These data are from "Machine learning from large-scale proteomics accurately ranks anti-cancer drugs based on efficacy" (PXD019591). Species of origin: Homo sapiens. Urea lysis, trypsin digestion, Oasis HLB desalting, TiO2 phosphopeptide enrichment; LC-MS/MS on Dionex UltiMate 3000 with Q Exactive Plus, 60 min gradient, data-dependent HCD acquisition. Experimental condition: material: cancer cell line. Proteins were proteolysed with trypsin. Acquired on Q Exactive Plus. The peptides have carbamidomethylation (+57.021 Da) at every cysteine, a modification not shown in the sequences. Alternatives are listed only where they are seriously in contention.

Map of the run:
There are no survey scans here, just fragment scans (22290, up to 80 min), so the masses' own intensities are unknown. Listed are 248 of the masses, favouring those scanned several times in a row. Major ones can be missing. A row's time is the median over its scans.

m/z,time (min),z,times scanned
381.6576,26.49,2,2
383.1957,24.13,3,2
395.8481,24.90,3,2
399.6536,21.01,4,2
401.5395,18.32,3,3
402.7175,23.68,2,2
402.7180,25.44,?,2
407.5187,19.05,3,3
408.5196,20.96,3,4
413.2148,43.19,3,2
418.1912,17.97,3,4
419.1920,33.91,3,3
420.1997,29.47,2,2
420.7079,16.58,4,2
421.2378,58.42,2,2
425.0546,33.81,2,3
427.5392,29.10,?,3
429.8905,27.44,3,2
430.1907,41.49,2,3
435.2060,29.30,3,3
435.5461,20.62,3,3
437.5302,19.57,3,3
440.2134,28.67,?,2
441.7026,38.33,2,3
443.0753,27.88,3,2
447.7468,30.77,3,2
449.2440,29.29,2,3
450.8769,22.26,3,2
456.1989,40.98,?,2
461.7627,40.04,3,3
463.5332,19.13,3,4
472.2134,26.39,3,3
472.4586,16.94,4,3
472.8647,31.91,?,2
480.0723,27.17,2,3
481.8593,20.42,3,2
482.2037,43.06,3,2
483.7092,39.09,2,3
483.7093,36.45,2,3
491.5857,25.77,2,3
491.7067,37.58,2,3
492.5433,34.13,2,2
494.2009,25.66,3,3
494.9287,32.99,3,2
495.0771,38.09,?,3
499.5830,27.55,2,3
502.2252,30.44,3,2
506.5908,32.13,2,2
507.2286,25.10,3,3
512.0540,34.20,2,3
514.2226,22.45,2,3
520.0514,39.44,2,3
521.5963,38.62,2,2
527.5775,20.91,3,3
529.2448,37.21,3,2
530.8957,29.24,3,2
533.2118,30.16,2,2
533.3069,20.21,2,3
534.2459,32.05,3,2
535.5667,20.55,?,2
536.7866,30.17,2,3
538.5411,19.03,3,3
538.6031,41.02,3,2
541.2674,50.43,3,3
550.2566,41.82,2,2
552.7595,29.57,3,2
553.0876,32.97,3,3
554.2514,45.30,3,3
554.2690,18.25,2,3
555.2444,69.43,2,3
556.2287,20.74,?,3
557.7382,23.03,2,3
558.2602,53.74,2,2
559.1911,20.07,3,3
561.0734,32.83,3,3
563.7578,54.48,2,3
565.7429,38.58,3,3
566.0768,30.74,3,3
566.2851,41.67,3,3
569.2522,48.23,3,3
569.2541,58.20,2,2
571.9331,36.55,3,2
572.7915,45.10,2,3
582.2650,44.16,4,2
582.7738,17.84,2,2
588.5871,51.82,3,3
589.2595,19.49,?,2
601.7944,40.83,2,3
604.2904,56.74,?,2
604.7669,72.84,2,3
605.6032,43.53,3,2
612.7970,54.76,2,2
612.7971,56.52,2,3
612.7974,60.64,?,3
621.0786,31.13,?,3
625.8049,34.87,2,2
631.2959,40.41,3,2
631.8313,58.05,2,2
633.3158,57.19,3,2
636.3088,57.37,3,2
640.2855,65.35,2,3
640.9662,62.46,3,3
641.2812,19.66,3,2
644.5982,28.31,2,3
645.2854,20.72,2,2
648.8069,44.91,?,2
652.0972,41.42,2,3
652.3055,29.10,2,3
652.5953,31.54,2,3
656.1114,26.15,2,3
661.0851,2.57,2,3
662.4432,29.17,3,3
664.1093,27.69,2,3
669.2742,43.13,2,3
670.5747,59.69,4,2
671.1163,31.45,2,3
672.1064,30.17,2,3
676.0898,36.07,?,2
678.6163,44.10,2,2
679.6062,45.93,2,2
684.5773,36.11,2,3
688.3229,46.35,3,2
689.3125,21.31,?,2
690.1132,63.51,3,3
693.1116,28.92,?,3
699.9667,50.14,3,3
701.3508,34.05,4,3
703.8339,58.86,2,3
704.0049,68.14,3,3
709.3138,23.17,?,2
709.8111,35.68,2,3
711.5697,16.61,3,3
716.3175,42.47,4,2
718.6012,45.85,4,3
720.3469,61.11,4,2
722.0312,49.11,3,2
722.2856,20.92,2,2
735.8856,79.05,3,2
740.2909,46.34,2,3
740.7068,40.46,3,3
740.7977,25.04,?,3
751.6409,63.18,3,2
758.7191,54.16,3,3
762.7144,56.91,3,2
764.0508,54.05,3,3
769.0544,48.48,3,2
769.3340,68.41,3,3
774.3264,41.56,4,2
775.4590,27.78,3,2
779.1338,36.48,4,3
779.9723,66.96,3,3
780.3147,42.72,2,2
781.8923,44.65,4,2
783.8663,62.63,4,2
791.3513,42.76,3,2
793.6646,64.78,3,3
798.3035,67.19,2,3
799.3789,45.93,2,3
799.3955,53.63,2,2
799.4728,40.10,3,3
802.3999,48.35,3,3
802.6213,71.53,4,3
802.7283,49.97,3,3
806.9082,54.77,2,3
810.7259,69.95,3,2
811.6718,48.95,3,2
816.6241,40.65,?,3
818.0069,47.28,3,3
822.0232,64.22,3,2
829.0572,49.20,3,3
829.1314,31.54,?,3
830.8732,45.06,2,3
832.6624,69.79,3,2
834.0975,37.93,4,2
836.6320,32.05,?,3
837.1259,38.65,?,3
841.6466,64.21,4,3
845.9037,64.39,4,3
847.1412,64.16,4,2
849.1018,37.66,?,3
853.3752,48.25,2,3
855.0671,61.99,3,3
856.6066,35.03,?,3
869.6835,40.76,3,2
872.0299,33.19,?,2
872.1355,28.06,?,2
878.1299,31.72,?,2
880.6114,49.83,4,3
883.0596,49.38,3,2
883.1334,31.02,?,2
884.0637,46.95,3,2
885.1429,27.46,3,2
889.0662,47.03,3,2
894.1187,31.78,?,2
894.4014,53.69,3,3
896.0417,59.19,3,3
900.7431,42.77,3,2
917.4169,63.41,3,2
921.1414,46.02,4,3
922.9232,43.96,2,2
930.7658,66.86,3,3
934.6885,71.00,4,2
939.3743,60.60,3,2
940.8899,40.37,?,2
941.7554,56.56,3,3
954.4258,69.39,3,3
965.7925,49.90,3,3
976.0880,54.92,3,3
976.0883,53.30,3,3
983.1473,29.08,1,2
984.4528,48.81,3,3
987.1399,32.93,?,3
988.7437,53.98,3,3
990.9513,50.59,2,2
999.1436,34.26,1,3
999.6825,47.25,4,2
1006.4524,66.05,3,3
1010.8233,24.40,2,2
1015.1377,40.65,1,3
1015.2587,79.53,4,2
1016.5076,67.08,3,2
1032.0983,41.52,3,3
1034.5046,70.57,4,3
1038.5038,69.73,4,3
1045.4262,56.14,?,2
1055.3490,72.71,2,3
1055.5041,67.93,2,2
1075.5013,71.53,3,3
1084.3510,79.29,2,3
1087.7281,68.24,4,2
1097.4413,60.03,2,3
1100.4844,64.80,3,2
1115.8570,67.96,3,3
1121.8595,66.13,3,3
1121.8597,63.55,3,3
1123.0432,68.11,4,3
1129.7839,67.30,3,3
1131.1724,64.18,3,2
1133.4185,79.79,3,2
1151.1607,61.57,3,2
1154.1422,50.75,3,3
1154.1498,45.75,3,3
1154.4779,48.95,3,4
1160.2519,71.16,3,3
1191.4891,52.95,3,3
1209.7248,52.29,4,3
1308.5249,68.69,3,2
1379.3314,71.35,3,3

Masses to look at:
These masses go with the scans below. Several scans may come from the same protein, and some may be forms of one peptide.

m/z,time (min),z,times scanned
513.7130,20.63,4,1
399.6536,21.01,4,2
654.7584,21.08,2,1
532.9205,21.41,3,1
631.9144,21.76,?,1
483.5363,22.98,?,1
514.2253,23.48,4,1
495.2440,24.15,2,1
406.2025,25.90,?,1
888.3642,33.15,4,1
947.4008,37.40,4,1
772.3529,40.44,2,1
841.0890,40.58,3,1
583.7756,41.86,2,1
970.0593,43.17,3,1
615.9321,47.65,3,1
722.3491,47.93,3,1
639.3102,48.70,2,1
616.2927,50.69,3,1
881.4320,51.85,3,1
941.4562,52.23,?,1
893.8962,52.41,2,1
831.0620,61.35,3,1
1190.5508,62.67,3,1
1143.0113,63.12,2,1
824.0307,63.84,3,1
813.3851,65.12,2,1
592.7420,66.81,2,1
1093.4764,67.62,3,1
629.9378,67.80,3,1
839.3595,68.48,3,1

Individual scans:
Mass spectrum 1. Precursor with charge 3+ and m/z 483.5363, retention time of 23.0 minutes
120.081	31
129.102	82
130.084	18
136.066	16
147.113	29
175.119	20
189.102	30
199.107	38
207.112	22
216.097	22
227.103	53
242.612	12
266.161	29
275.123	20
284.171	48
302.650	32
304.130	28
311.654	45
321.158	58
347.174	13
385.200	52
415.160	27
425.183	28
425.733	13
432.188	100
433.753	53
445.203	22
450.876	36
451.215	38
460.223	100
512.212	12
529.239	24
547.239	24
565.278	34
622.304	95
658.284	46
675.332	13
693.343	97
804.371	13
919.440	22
Peak assignments:
y1 147.113
y2 284.171
y5 565.278
y6 622.304
y6^2 311.654
y7 693.343
y7^2 347.174
y9 919.440
y9^2 460.223
y1-H2O 129.102
y1-NH3 130.084
y2-H2O 266.161
y6-H2O^2 302.650
y7-H2O 675.332
y8-H2O 804.371
y9-H2O^2 451.215
b3-H3PO4 304.130
b4-H3PO4 432.188
b5-H3PO4 529.239
b6-H3PO4 658.284
precursor-H3PO4^3 450.876
internal-PE-CO 199.107
internal-SQ 216.097
internal-PE 227.103
internal-HH 275.123
imm(F) 120.081
Assignment: S(ph)FSQPEAGGSHHK
Confidence in the match: high
Alternative assignments: SFS(ph)QPEAGGSHHK, very low
Source protein: Heterogeneous nuclear ribonucleoprotein L-like (HNRNPLL, Q8WVV9)

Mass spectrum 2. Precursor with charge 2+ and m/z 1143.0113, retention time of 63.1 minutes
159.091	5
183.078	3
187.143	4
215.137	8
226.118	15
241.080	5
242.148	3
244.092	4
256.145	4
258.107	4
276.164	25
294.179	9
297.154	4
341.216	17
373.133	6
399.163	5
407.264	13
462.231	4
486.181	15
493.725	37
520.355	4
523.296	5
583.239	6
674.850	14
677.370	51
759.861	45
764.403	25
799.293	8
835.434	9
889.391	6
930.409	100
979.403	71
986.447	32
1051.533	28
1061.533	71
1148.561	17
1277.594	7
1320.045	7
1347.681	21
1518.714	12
Peak assignments:
y5 523.296
y7 677.370
y8 764.403
y9 835.434
y11 1061.533
y12 1148.561
y13 1277.594
y18^2 979.403
b2 215.137
y18-H3PO4^2 930.409
b4-H2O 407.264
a2 187.143
internal-PWD 399.163
imm(W) 159.091
Assignment: TLLPWDS(ph)DESPEASPGPPGPR
Confidence in the match: high
Source protein: Histone-lysine N-methyltransferase 2B (KMT2B, Q9UMN6)

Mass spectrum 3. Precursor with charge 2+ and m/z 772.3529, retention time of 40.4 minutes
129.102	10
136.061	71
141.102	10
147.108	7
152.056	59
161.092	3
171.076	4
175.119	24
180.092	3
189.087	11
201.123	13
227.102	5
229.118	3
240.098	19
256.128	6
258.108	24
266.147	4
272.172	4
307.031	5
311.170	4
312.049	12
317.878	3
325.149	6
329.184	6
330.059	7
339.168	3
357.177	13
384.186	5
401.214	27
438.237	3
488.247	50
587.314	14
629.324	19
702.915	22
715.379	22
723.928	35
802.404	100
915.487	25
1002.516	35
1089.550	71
Peak assignments:
y1 175.119
y3 401.214
y4 488.247
y5 587.314
y6 715.379
y7 802.404
y8 915.487
y9 1002.516
y10 1089.550
b2 189.087
y3-NH3 384.186
y12-H3PO4^2 629.324
b2-H2O 171.076
b3-H3PO4 258.108
b4-H3PO4 357.177
a2 161.092
internal-SI 201.123
internal-PE 227.102
internal-ISQ-H2O 311.170
internal-ISQ 329.184
Assignment: TSS(ph)VSSISQVSPER
Confidence in the match: very high
Source protein: Phosphatidylinositol 4-kinase alpha (PI4KA, P42356)

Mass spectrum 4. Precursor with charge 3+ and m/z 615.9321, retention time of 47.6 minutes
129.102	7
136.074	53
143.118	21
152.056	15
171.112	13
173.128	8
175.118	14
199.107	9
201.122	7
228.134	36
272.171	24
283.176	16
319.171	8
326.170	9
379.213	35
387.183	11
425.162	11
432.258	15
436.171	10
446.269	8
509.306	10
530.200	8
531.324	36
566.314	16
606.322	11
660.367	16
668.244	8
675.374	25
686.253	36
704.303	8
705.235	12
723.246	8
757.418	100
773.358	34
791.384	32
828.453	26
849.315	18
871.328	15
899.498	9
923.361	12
Peak assignments:
y1 175.118
y3 319.171
y4 432.258
y5 531.324
y6 660.367
y7 757.418
y7^2 379.213
y8 828.453
y9 899.498
b7-H3PO4 686.253
b8-H3PO4 849.315
internal-IS-CO 173.128
internal-IS 201.122
internal-PEV 326.170
imm(Y) 136.074
Assignment: TSCGS(ph)PNYAAPEVISGR
Confidence in the match: moderate
Alternative assignments: T(ph)SCGSPNYAAPEVISGR, very low; TS(ph)CGSPNYAAPEVISGR, very low
Source protein: 5'-AMP-activated protein kinase catalytic subunit alpha-2 (PRKAA2, P54646) (or a close relative)

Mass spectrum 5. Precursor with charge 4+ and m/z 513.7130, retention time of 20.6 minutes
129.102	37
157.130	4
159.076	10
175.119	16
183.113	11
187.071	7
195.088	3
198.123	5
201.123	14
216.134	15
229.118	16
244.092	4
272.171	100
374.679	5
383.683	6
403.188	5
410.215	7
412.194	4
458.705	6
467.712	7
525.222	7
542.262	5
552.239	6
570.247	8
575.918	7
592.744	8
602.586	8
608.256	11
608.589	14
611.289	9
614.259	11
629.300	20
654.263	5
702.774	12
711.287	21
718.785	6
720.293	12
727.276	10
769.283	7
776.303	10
Peak assignments:
y1 175.119
y2 272.171
y6 727.276
y13^2 769.283
b2 229.118
y5-H3PO4 542.262
y6-H3PO4 629.300
y7-H3PO4^2 383.683
y8-H3PO4^2 412.194
y13-H3PO4^2 720.293
a2 201.123
internal-AS 159.076
internal-DA 187.071
internal-GH 195.088
internal-SK-H2O 198.123
internal-SK 216.134
internal-NE 244.092
Assignment: IDASKNEEDEGHSNSS(ph)PR
Confidence in the match: moderate
Alternative assignments: IDASKNEEDEGHSNS(ph)SPR, very low
Source protein: Heterogeneous nuclear ribonucleoprotein D0 (HNRNPD, Q14103)

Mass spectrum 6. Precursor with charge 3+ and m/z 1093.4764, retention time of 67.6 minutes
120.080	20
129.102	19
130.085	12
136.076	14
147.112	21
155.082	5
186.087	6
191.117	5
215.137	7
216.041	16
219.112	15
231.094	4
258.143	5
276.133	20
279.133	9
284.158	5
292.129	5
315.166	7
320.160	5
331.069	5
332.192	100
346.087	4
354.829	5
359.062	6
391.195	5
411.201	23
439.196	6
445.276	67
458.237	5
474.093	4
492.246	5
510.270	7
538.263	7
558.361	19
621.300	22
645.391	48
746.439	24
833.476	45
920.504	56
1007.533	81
Peak assignments:
y1 147.112
y3 332.192
y4 445.276
y5 558.361
y6 645.391
y7 746.439
y8 833.476
y9 920.504
y10 1007.533
b2 219.112
b3 276.133
b4 439.196
b5 538.263
y1-H2O 129.102
y1-NH3 130.085
y2-NH3 258.143
y3-NH3 315.166
b6-H2O 621.300
a2 191.117
a4 411.201
a5 510.270
internal-GQ 186.087
internal-AGY 292.129
internal-GYV 320.160
internal-DDD 346.087
internal-AGYV 391.195
imm(F) 120.080
imm(Y) 136.076
Assignment: FAGYVTS(ph)IAATELEDDDDDYSSSTSLLGQK
Confidence in the match: low
Alternative assignments: FAGYVTSIAAT(ph)ELEDDDDDYSSSTSLLGQK, very low; FAGYVT(ph)SIAATELEDDDDDYSSSTSLLGQK, very low
Source protein: Splicing factor 3B subunit 1 (SF3B1, O75533)

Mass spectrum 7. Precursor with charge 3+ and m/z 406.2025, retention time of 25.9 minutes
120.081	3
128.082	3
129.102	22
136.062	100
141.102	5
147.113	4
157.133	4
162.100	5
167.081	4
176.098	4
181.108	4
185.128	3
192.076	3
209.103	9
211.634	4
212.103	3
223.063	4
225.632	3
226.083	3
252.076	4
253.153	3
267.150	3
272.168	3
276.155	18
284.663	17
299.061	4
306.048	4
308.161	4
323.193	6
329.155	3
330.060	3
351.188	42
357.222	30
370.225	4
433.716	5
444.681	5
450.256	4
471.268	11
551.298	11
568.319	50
Peak assignments:
b3 351.188
b3^2 176.098
b4 450.256
b4^2 225.632
b5 551.298
b5^2 276.155
y3-H3PO4 357.222
y4-H3PO4 471.268
y5-H3PO4 568.319
y5-H3PO4^2 284.663
b5-H2O^2 267.150
a3 323.193
internal-PN 212.103
Assignment: RGHVTPNLS(ph)R
Confidence in the match: very high
Source protein: Protein Aster-A (GRAMD1A, Q96CP6)

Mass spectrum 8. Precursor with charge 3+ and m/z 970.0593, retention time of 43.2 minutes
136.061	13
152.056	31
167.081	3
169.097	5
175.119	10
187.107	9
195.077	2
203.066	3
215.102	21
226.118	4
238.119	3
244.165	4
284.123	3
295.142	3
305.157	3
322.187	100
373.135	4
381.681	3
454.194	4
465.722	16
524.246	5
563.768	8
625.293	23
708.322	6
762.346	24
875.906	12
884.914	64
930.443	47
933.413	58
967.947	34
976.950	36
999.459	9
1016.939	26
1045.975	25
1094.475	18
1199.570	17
Peak assignments:
y1 175.119
y2 322.187
y4 524.246
y5 625.293
y6 762.346
y6^2 381.681
y8 930.443
y8^2 465.722
b2 215.102
y2-NH3 305.157
y9-H3PO4 999.459
y11-H3PO4 1199.570
y16-H3PO4^2 884.914
y18-H3PO4^2 1016.939
b3-H2O 284.123
a2 187.107
internal-PA 169.097
internal-DS 203.066
internal-PQ 226.118
Assignment: VDSSTNSSPS(ph)PQQSESLS(ph)PAHTSDFR
Confidence in the match: very low
Alternative assignments: VDSSTNSS(ph)PSPQQSESLS(ph)PAHTSDFR, very low; VDS(ph)STNSSPSPQQSESLS(ph)PAHTSDFR, very low; VDSS(ph)TNSSPSPQQSESLS(ph)PAHTSDFR, very low
Source protein: B-cell CLL/lymphoma 7 protein family member B (BCL7B, Q9BQE9), if the peptide is right

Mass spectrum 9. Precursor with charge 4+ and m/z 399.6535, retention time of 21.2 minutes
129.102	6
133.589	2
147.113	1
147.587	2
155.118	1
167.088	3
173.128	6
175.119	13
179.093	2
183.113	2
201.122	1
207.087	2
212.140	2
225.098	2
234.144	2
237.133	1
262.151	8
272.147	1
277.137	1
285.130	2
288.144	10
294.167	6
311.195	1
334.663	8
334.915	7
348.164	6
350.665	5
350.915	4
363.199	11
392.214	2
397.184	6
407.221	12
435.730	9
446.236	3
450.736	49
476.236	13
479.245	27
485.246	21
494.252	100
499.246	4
Peak assignments:
y1 175.119
y3 363.199
b2 294.167
b2^2 147.587
y4-CH4SO 446.236
b2-NH3 277.137
Assignment: RHSHS(ph)HS(ph)PM(ox)STR
Confidence in the match: low
Alternative assignments: RHS(ph)HSHS(ph)PM(ox)STR, very low
Source protein: Transformer-2 protein homolog beta (TRA2B, P62995), if the peptide is right

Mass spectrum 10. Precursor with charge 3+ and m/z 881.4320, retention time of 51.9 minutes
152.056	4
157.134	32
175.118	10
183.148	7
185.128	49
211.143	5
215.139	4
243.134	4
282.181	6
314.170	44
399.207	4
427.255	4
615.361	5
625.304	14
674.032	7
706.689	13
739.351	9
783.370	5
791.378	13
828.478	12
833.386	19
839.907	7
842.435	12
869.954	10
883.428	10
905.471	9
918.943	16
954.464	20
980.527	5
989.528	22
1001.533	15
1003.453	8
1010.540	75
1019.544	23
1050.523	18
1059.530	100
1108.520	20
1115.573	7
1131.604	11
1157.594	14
Peak assignments:
y1 175.118
y3 399.207
y5 625.304
y17^2 1003.453
y19^2 1108.520
b2 185.128
b3 314.170
b4 427.255
y7-H3PO4 791.378
y14-H3PO4^2 839.907
y15-H3PO4^2 883.428
y16-H3PO4^2 918.943
y17-H3PO4^2 954.464
y19-H3PO4^2 1059.530
b16-H3PO4^2 828.478
a2 157.134
internal-LP-CO 183.148
internal-LP 211.143
internal-LE-CO 215.139
internal-LE 243.134
internal-PLA 282.181
Assignment: ALELPLAASSIPRPRT(ph)PS(ph)PESHR
Confidence in the match: moderate
Alternative assignments: ALELPLAASS(ph)IPRPRTPS(ph)PESHR, very low
Source protein: Microtubule-associated protein 1S (MAP1S, Q66K74)

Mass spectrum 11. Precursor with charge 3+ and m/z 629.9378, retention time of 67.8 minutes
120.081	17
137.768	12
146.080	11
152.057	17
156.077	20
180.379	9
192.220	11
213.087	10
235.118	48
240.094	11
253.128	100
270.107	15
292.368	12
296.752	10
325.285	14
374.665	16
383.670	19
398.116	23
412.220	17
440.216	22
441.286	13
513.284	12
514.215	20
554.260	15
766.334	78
Peak assignments:
y1 156.077
y2 253.128
y5 554.260
y7 766.334
y7^2 383.670
b3 398.116
y2-H2O 235.118
y7-H2O^2 374.665
internal-PD 213.087
internal-PGD 270.107
internal-PGDGL 440.216
internal-PDTAE 514.215
Assignment: S(ph)MVWPGDGLVPDTAEPH
Confidence in the match: high
Source protein: ARF GTPase-activating protein GIT2 (GIT2, Q14161)

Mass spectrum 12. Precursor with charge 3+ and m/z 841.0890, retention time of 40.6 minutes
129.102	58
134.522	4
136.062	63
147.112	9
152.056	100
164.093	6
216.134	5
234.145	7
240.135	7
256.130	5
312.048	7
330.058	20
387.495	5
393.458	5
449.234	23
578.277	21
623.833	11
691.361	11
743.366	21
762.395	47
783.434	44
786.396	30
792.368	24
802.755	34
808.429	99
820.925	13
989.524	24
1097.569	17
Peak assignments:
y1 147.112
y2 234.145
y4 449.234
y5 578.277
y6 691.361
y7 762.395
y9 989.524
y11^2 623.833
b8 783.434
y1-H2O 129.102
y2-H2O 216.134
y15-H3PO4^2 820.925
y21-H3PO4^2 1097.569
precursor-H3PO4^3 808.429
internal-TGP 256.130
Assignment: KTGPLSAQPS(ph)VEKENLAIESQSK
Confidence in the match: high
Source protein: Centromere protein U (CENPU, Q71F23)

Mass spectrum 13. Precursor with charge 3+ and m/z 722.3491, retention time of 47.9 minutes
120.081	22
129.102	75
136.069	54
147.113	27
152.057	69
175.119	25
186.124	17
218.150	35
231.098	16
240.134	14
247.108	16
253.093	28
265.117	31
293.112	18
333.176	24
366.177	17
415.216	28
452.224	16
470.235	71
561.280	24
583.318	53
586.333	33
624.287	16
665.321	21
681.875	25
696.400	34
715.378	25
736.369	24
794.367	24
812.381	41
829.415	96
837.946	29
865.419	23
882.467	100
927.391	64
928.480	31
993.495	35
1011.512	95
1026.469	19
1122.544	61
Peak assignments:
y1 147.113
y2 218.150
y3 333.176
y4 470.235
y5 583.318
y6 696.400
y8 882.467
y9 1011.512
b7 927.391
b8 1026.469
y1-H2O 129.102
y4-H2O 452.224
y9-H2O 993.495
y10-NH3 1122.544
y10-H2O^2 561.280
b2-NH3 240.134
b2-H2O^2 120.081
b5-H3PO4 586.333
b6-H3PO4 715.378
b7-H3PO4 829.415
b7-H3PO4^2 415.216
b8-H3PO4 928.480
internal-HD 253.093
internal-LHD 366.177
Assignment: KQFS(ph)LENVQEGEILHDAK
Confidence in the match: very high
Source protein: NEDD4-binding protein 1 (N4BP1, O75113)

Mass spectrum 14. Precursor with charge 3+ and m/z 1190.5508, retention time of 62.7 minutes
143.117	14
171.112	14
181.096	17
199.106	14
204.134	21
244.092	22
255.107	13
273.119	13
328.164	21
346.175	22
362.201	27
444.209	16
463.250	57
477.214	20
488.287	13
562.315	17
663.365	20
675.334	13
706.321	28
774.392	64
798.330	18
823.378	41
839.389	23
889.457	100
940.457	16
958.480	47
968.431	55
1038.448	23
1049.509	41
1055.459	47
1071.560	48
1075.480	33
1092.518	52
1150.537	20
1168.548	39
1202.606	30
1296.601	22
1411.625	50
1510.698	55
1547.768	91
Peak assignments:
y2 204.134
y4 362.201
y5 463.250
y6 562.315
y7 663.365
y9 889.457
y15^2 823.378
b2 171.112
b8 839.389
b9 968.431
b10 1055.459
b11 1168.548
b12 1296.601
b13 1411.625
b13^2 706.321
b14 1510.698
y8-H2O 774.392
y10-H3PO4 958.480
y10-H2O 1038.448
y11-H3PO4 1071.560
y12-H3PO4 1202.606
y13-H3PO4^2 675.334
y15-H3PO4 1547.768
b11-H2O 1150.537
a2 143.117
internal-PT-H2O 181.096
internal-PT 199.106
internal-QD 244.092
internal-GQS-H2O 255.107
internal-GQS 273.119
internal-PTF-H2O 328.164
internal-PTF 346.175
internal-SLQD 444.209
internal-PTFM 477.214
Assignment: GISEDSHLESLQDVGQSAAPTFMIS(ph)PETVTGTGK
Confidence in the match: very high
Source protein: Microtubule-associated protein 4 (MAP4, P27816)

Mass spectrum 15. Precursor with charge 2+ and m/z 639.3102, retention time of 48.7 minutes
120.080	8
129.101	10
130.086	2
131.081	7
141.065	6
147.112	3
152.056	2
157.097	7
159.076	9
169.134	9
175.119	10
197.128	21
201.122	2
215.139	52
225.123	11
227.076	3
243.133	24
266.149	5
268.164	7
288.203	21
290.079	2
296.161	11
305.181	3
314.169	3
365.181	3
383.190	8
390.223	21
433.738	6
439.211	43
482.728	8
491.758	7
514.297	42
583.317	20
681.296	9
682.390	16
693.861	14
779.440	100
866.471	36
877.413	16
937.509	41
Peak assignments:
y1 175.119
y2 288.203
y4 514.297
y5 681.296
y7 877.413
y7^2 439.211
y8^2 482.728
b2 243.133
b3 314.169
y5-H3PO4 583.317
y6-H3PO4 682.390
y7-H3PO4 779.440
y7-H3PO4^2 390.223
y8-H3PO4 866.471
y8-H3PO4^2 433.738
y9-H3PO4 937.509
b2-H2O 225.123
b3-H2O 296.161
b4-H2O 383.190
a2 215.139
internal-AS-CO 131.081
internal-AS-H2O 141.065
internal-AS 159.076
internal-PV-CO 169.134
internal-PV 197.128
Assignment: ELASPVS(ph)PELR
Confidence in the match: very high
Source protein: E3 ubiquitin-protein ligase UBR4 (UBR4, Q5T4S7)

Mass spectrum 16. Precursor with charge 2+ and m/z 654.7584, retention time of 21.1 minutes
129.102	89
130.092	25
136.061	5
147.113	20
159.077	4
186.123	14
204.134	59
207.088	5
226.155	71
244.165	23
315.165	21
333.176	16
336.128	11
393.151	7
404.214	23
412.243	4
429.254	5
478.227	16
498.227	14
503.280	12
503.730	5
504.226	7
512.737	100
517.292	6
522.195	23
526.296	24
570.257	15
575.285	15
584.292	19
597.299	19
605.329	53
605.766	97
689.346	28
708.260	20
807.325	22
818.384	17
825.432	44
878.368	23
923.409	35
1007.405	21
Peak assignments:
y1 147.113
y2 204.134
y3 333.176
y4 404.214
y5 503.280
y7 689.346
y8 818.384
y9^2 478.227
y1-H2O 129.102
y2-H2O 186.123
y3-H2O 315.165
y10-H3PO4^2 512.737
y11-H3PO4^2 570.257
b4-H3PO4 393.151
b5-H3PO4 522.195
b7-H3PO4 708.260
b8-H3PO4 807.325
b9-H3PO4 878.368
b10-H3PO4 1007.405
a2 159.077
precursor-H3PO4^2 605.766
Assignment: ADS(ph)HEGEVAEGK
Confidence in the match: very high
Source protein: Docking protein 1 (DOK1, Q99704)

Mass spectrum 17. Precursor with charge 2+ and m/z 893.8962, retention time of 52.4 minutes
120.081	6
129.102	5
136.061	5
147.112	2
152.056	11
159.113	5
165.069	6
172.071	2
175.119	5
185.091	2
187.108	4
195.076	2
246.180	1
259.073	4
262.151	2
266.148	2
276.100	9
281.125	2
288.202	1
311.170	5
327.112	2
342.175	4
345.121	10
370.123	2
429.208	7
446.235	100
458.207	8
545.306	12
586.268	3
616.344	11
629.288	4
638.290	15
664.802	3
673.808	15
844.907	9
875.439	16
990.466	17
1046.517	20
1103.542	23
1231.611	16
Peak assignments:
y1 175.119
y2 262.151
y4 446.235
y5 545.306
y6 616.344
y8 875.439
y9 990.466
y10 1103.542
y11 1231.611
b2 276.100
y4-NH3 429.208
b2-NH3 259.073
b3-H3PO4 345.121
b4-H3PO4 458.207
b5-H3PO4 586.268
precursor-H3PO4^2 844.907
internal-PS 185.091
Assignment: M(ox)QS(ph)LQLDCVAVPSSR
Confidence in the match: very high
Source protein: Receptor-interacting serine/threonine-protein kinase 1 (RIPK1, Q13546)

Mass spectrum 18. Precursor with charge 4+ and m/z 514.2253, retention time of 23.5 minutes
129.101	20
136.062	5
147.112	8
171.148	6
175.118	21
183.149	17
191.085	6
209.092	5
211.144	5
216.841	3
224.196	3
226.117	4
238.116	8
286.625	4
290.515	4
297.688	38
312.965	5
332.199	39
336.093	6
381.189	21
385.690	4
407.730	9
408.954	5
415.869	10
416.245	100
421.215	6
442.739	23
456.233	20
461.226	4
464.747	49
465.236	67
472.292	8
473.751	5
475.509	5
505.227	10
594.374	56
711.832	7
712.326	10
Peak assignments: none
Assignment: no peptide assigned

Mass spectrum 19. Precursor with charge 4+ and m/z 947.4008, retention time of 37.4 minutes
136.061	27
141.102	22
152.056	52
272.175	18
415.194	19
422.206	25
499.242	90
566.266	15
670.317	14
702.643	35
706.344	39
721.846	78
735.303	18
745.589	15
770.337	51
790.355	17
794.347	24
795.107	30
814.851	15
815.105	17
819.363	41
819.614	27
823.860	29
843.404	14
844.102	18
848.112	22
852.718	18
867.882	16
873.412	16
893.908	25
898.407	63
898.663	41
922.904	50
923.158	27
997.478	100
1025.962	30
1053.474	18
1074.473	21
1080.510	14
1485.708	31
Peak assignments:
y8 706.344
y9 843.404
y9^2 422.206
y11 997.478
y11^2 499.242
y22^3 735.303
b3 415.194
y12-H3PO4 1080.510
y16-H3PO4^2 721.846
b15-H3PO4 1485.708
a2 272.175
precursor-H3PO4^4 922.904
precursor-H3PO4^4+i 923.158
Assignment: IWDPTPSHT(ph)PAGAATPGRGDT(ph)PGHAT(ph)PGHGGATSSAR
Confidence in the match: very low
Alternative assignments: IWDPT(ph)PSHTPAGAATPGRGDT(ph)PGHAT(ph)PGHGGATSSAR, very low; IWDPTPSHTPAGAAT(ph)PGRGDT(ph)PGHAT(ph)PGHGGATSSAR, very low; IWDPTPS(ph)HTPAGAATPGRGDT(ph)PGHAT(ph)PGHGGATSSAR, very low
Source protein: Splicing factor 3B subunit 1 (SF3B1, O75533), if the peptide is right

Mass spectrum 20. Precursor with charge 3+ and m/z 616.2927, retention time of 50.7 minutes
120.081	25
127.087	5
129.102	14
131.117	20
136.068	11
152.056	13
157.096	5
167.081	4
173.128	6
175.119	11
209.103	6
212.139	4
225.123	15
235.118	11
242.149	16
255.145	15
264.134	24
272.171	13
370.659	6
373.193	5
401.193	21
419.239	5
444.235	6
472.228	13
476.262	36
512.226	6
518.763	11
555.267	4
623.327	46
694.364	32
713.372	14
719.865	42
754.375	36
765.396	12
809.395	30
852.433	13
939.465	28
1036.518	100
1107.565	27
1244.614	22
Peak assignments:
y1 175.119
y2 272.171
y3 419.239
y4 476.262
y5 623.327
y6 694.364
y7 765.396
y8 852.433
y9 939.465
y10 1036.518
y10^2 518.763
y12 1244.614
y14^2 719.865
b2 242.149
b6^2 370.659
y2-NH3 255.145
y15-H3PO4^2 754.375
b2-NH3 225.123
b7-H3PO4 713.372
internal-HA 209.103
internal-PH 235.118
imm(F) 120.081
Assignment: LQS(ph)PPHAPSSAAFGFPR
Confidence in the match: very high
Source protein: CCAAT/enhancer-binding protein alpha (CEBPA, P49715)

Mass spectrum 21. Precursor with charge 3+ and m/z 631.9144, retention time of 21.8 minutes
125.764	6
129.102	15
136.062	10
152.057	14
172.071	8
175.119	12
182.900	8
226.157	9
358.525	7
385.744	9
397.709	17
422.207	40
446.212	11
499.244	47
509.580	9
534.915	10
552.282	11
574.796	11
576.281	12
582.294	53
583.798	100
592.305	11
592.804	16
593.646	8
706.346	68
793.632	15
Peak assignments:
y1 175.119
y6 592.305
y8 706.346
y9^2 422.207
y11^2 499.244
y13-H3PO4^2 576.281
Assignment: GDT(ph)PGHAT(ph)PGHGGATSSAR
Confidence in the match: high
Source protein: Splicing factor 3B subunit 1 (SF3B1, O75533)

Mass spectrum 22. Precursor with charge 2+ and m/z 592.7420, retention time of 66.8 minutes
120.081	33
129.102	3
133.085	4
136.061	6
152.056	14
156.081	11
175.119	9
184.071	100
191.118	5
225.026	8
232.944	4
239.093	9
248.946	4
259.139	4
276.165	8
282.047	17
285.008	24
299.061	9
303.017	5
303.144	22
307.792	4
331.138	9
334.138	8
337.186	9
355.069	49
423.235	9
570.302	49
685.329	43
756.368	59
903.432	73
Peak assignments:
y1 175.119
y2 276.165
y3 423.235
y4 570.302
y5 685.329
y6 756.368
y7 903.432
b2 225.026
b3 282.047
y2-NH3 259.139
b3-H3PO4 184.071
b4-H3PO4 331.138
internal-FAD 334.138
imm(F) 120.081
Assignment: S(ph)GGFADFFTR
Confidence in the match: very high
Source protein: TBC1 domain family member 12 (TBC1D12, O60347)

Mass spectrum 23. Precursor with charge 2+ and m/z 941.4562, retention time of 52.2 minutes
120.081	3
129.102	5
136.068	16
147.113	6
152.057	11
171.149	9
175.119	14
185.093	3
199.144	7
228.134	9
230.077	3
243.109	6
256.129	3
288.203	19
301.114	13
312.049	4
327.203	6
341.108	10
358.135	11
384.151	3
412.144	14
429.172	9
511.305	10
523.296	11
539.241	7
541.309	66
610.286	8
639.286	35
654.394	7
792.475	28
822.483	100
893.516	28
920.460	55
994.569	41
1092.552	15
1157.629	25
Peak assignments:
y1 175.119
y2 288.203
y5 639.286
y8 920.460
y10 1092.552
b2 199.144
b3 327.203
y5-H3PO4 541.309
y6-H3PO4 654.394
y8-H3PO4 822.483
y9-H3PO4 893.516
y10-H3PO4 994.569
y11-H3PO4 1157.629
b5-NH3 539.241
b6-NH3 610.286
a2 171.149
internal-PS 185.093
internal-VQ 228.134
internal-ND 230.077
internal-QN 243.109
internal-NDA 301.114
internal-QND 358.135
internal-QNDA 429.172
Assignment: VVQNDAYTAPALPSS(ph)IR
Confidence in the match: moderate
Alternative assignments: VVQNDAYTAPALPS(ph)SIR, very low
Source protein: Polymerase delta-interacting protein 3 (POLDIP3, Q9BY77)

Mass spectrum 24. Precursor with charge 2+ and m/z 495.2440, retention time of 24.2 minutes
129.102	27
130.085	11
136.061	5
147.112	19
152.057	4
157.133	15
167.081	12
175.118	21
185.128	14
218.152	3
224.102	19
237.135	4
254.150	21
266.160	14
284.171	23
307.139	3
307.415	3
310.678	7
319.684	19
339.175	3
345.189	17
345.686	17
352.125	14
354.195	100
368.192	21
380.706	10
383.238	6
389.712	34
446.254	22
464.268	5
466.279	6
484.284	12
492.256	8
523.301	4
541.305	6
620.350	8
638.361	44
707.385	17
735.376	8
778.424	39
Peak assignments:
y1 147.112
y2 284.171
y3 383.238
y4 484.284
y5 541.305
y6 638.361
y6^2 319.684
b2 185.128
b3 352.125
y1-H2O 129.102
y1-NH3 130.085
y2-H2O 266.160
y4-H2O 466.279
y5-H2O 523.301
y6-H2O 620.350
y6-H2O^2 310.678
y7-H3PO4 707.385
y7-H3PO4^2 354.195
y8-H3PO4 778.424
y8-H3PO4^2 389.712
b3-H3PO4 254.150
a2 157.133
precursor-H3PO4^2 446.254
internal-VH 237.135
internal-PGTVH 492.256
Assignment: IAS(ph)PGTVHK
Confidence in the match: very high
Source protein: SNF-related serine/threonine-protein kinase (SNRK, Q9NRH2)

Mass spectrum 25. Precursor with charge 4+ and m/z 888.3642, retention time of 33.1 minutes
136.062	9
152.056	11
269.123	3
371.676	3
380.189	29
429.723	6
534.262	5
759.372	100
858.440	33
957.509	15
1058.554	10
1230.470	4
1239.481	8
Peak assignments:
y5 534.262
y7 759.372
y7^2 380.189
y8 858.440
y8^2 429.723
y9 957.509
y10 1058.554
y7-NH3^2 371.676
internal-GPN 269.123
Assignment: SS(ph)S(ph)QRSPS(ph)PGPNHTSNSSNASNATVVPQNSSAR
Confidence in the match: very low
Alternative assignments: S(ph)S(ph)SQRSPS(ph)PGPNHTSNSSNASNATVVPQNSSAR, very low; S(ph)S(ph)SQRS(ph)PSPGPNHTSNSSNASNATVVPQNSSAR, very low; S(ph)SS(ph)QRSPS(ph)PGPNHTSNSSNASNATVVPQNSSAR, very low
Source protein: WW domain-containing adapter protein with coiled-coil (WAC, Q9BTA9), if the peptide is right

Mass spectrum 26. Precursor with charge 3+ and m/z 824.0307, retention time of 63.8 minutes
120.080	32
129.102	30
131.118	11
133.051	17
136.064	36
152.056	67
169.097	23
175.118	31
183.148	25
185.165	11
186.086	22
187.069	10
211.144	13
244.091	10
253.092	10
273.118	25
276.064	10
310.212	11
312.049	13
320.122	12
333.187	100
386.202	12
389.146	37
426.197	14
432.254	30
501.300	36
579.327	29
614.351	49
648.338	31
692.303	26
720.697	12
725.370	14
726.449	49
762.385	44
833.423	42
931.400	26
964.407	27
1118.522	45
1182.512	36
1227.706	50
Peak assignments:
y1 175.118
y3 333.187
y4 432.254
y5 579.327
y8 931.400
b3 389.146
b6 692.303
b9 964.407
y6-H3PO4 648.338
y7-H3PO4 762.385
y8-H3PO4 833.423
y11-H3PO4 1182.512
internal-GQ 186.086
internal-SGQ 273.118
internal-CD 276.064
internal-DFG 320.122
internal-SGQL 386.202
imm(F) 120.080
Assignment: LCDFGVSGQLIDSM(ox)ANS(ph)FVGTR
Confidence in the match: very high
Source protein: Dual specificity mitogen-activated protein kinase kinase 2 (MAP2K2, P36507) (or a close relative)

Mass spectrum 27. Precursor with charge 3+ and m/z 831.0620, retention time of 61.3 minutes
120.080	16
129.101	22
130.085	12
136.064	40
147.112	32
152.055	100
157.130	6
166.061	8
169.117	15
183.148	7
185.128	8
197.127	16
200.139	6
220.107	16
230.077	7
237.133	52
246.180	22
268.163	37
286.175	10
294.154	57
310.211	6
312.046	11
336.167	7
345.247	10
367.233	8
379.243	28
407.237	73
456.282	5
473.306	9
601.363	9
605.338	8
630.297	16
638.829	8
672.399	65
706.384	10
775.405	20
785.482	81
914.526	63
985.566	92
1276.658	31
Peak assignments:
y1 147.112
y2 246.180
y3 345.247
y4 473.306
y5 601.363
y6 672.399
y7 785.482
y8 914.526
y9 985.566
b2 237.133
b3 294.154
b4 407.237
b6 605.338
b7 706.384
y1-H2O 129.101
y1-NH3 130.085
y4-NH3 456.282
b8-H3PO4 775.405
a4 379.243
internal-LA 185.128
internal-GLP 268.163
Assignment: VHGLPTTS(ph)PSGMNM(ox)AELAQQVVK
Confidence in the match: low
Alternative assignments: VHGLPTTS(ph)PSGM(ox)NMAELAQQVVK, low
Source protein: Transcription factor EB (TFEB, P19484)

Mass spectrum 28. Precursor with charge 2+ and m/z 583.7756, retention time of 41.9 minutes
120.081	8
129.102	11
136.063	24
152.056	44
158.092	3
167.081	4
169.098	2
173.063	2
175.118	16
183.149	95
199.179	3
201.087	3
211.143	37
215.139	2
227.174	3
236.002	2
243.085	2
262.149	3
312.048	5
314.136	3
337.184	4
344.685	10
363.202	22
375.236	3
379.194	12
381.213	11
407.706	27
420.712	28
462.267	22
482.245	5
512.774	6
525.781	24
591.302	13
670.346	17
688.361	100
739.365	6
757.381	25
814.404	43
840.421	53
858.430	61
Peak assignments:
y1 175.118
y2 262.149
y3 375.236
y4 462.267
y5 591.302
y6 688.361
y6^2 344.685
b2 211.143
y1-NH3 158.092
y6-H2O 670.346
y7-H3PO4 757.381
y7-H3PO4^2 379.194
y8-H3PO4 858.430
b4-H3PO4 381.213
a2 183.149
internal-LT 215.139
internal-PES 314.136
Assignment: PLTS(ph)PESLSR
Confidence in the match: very high
Source protein: Large proline-rich protein BAG6 (BAG6, P46379)

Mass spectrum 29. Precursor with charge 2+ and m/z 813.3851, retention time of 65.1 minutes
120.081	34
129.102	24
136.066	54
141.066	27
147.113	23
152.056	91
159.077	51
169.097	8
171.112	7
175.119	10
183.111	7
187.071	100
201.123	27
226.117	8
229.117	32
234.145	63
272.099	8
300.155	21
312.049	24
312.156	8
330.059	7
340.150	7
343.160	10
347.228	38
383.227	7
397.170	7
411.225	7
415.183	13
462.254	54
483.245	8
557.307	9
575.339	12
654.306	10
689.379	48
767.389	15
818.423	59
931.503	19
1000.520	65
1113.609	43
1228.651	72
Peak assignments:
y1 147.113
y2 234.145
y3 347.228
y4 462.254
y5 575.339
y6 689.379
y7 818.423
y8 931.503
b2 187.071
b3 300.155
b4 415.183
y1-H2O 129.102
y9-H3PO4 1000.520
y10-H3PO4 1113.609
y10-H3PO4^2 557.307
b4-H2O 397.170
a2 159.077
internal-LS-H2O 183.111
internal-LS 201.123
internal-LD 229.117
internal-NLD 343.160
Assignment: GELDLS(ph)LENLDLSK
Confidence in the match: very high
Source protein: OTU domain-containing protein 4 (OTUD4, Q01804)

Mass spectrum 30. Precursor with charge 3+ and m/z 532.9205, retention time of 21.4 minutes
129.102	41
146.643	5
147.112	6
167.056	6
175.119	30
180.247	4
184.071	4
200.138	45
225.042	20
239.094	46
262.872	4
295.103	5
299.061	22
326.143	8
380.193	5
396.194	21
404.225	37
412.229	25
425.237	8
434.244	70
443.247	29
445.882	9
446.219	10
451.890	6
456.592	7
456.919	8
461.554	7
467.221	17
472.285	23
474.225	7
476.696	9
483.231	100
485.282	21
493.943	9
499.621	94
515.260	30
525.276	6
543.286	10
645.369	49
Peak assignments:
y1 175.119
y3 404.225
y5 645.369
b2 200.138
b5 543.286
b8^2 476.696
y4-NH3 515.260
b5-H2O 525.276
Assignment: KASQQS(ph)NQIQTQR
Confidence in the match: moderate
Alternative assignments: KAS(ph)QQSNQIQTQR, very low
Source protein: CTD small phosphatase-like protein 2 (CTDSPL2, Q05D32)

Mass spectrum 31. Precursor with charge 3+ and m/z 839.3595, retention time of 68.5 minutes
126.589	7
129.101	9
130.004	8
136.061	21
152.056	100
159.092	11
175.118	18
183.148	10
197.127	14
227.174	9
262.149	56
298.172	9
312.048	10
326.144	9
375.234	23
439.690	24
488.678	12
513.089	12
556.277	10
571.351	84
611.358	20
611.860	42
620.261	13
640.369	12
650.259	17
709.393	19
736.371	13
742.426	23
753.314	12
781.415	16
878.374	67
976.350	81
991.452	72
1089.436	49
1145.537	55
Peak assignments:
y1 175.118
y2 262.149
y3 375.234
y5 571.351
b8 976.350
b8^2 488.678
b9 1089.436
y6-H3PO4 640.369
y12-H3PO4 1145.537
b6-H3PO4 650.259
b8-H3PO4 878.374
b8-H3PO4^2 439.690
b9-H3PO4 991.452
internal-PV 197.127
internal-LI 227.174
Assignment: SRS(ph)GS(ph)IVELIAGGGSSCS(ph)PVLSR
Confidence in the match: low
Alternative assignments: S(ph)RSGS(ph)IVELIAGGGSSCS(ph)PVLSR, very low; S(ph)RS(ph)GSIVELIAGGGSSCS(ph)PVLSR, very low
Source protein: Huntingtin (HTT, P42858)

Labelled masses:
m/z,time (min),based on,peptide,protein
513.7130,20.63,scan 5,IDASKNEEDEGHSNSS(ph)PR (site uncertain),HNRNPD
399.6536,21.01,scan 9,RHSHS(ph)HS(ph)PM(ox)STR (only a guess),"TRA2B, if the peptide is right"
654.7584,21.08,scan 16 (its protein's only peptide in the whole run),ADS(ph)HEGEVAEGK,DOK1 (rests on one peptide)
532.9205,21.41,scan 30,KASQQS(ph)NQIQTQR (site uncertain),CTDSPL2
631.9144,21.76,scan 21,GDT(ph)PGHAT(ph)PGHGGATSSAR,SF3B1
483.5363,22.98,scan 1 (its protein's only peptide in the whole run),S(ph)FSQPEAGGSHHK (site uncertain),HNRNPLL (rests on one peptide)
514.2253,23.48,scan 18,unassigned,-
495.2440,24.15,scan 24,IAS(ph)PGTVHK,SNRK
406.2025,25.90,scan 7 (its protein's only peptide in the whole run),RGHVTPNLS(ph)R,GRAMD1A (rests on one peptide)
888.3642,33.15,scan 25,SS(ph)S(ph)QRSPS(ph)PGPNHTSNSSNASNATVVPQNSSAR (only a guess),"WAC, if the peptide is right"
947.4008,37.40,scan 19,IWDPTPSHT(ph)PAGAATPGRGDT(ph)PGHAT(ph)PGHGGATSSAR (only a guess),"SF3B1, if the peptide is right"
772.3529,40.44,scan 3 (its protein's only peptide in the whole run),TSS(ph)VSSISQVSPER,PI4KA (rests on one peptide)
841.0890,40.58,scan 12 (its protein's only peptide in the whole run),KTGPLSAQPS(ph)VEKENLAIESQSK,CENPU (rests on one peptide)
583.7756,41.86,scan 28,PLTS(ph)PESLSR,BAG6
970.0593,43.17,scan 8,VDSSTNSSPS(ph)PQQSESLS(ph)PAHTSDFR (only a guess),"BCL7B, if the peptide is right"
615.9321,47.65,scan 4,TSCGS(ph)PNYAAPEVISGR (site uncertain),PRKAA2 (or a close relative)
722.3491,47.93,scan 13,KQFS(ph)LENVQEGEILHDAK,N4BP1
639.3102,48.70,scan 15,ELASPVS(ph)PELR,UBR4
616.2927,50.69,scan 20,LQS(ph)PPHAPSSAAFGFPR,CEBPA
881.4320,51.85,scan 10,ALELPLAASSIPRPRT(ph)PS(ph)PESHR (site uncertain),MAP1S
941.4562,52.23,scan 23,VVQNDAYTAPALPSS(ph)IR (site uncertain),POLDIP3
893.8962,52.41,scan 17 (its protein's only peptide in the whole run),M(ox)QS(ph)LQLDCVAVPSSR,RIPK1 (rests on one peptide)
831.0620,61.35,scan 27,VHGLPTTS(ph)PSGMNM(ox)AELAQQVVK (site uncertain),TFEB
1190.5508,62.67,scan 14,GISEDSHLESLQDVGQSAAPTFMIS(ph)PETVTGTGK,MAP4
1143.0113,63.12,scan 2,TLLPWDS(ph)DESPEASPGPPGPR,KMT2B
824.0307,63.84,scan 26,LCDFGVSGQLIDSM(ox)ANS(ph)FVGTR,MAP2K2 (or a close relative)
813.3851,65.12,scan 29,GELDLS(ph)LENLDLSK,OTUD4
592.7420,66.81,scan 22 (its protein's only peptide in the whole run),S(ph)GGFADFFTR,TBC1D12 (rests on one peptide)
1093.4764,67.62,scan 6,FAGYVTS(ph)IAATELEDDDDDYSSSTSLLGQK (site uncertain),SF3B1
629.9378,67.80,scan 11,S(ph)MVWPGDGLVPDTAEPH,GIT2
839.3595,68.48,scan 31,SRS(ph)GS(ph)IVELIAGGGSSCS(ph)PVLSR (site uncertain),HTT

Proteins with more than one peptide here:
- Scans 6 and 21: 2 peptides of Splicing factor 3B subunit 1 (SF3B1, O75533). These scans cover residues 51-80 and 271-289 of its 1304 residues. Scan 19 may belong here too.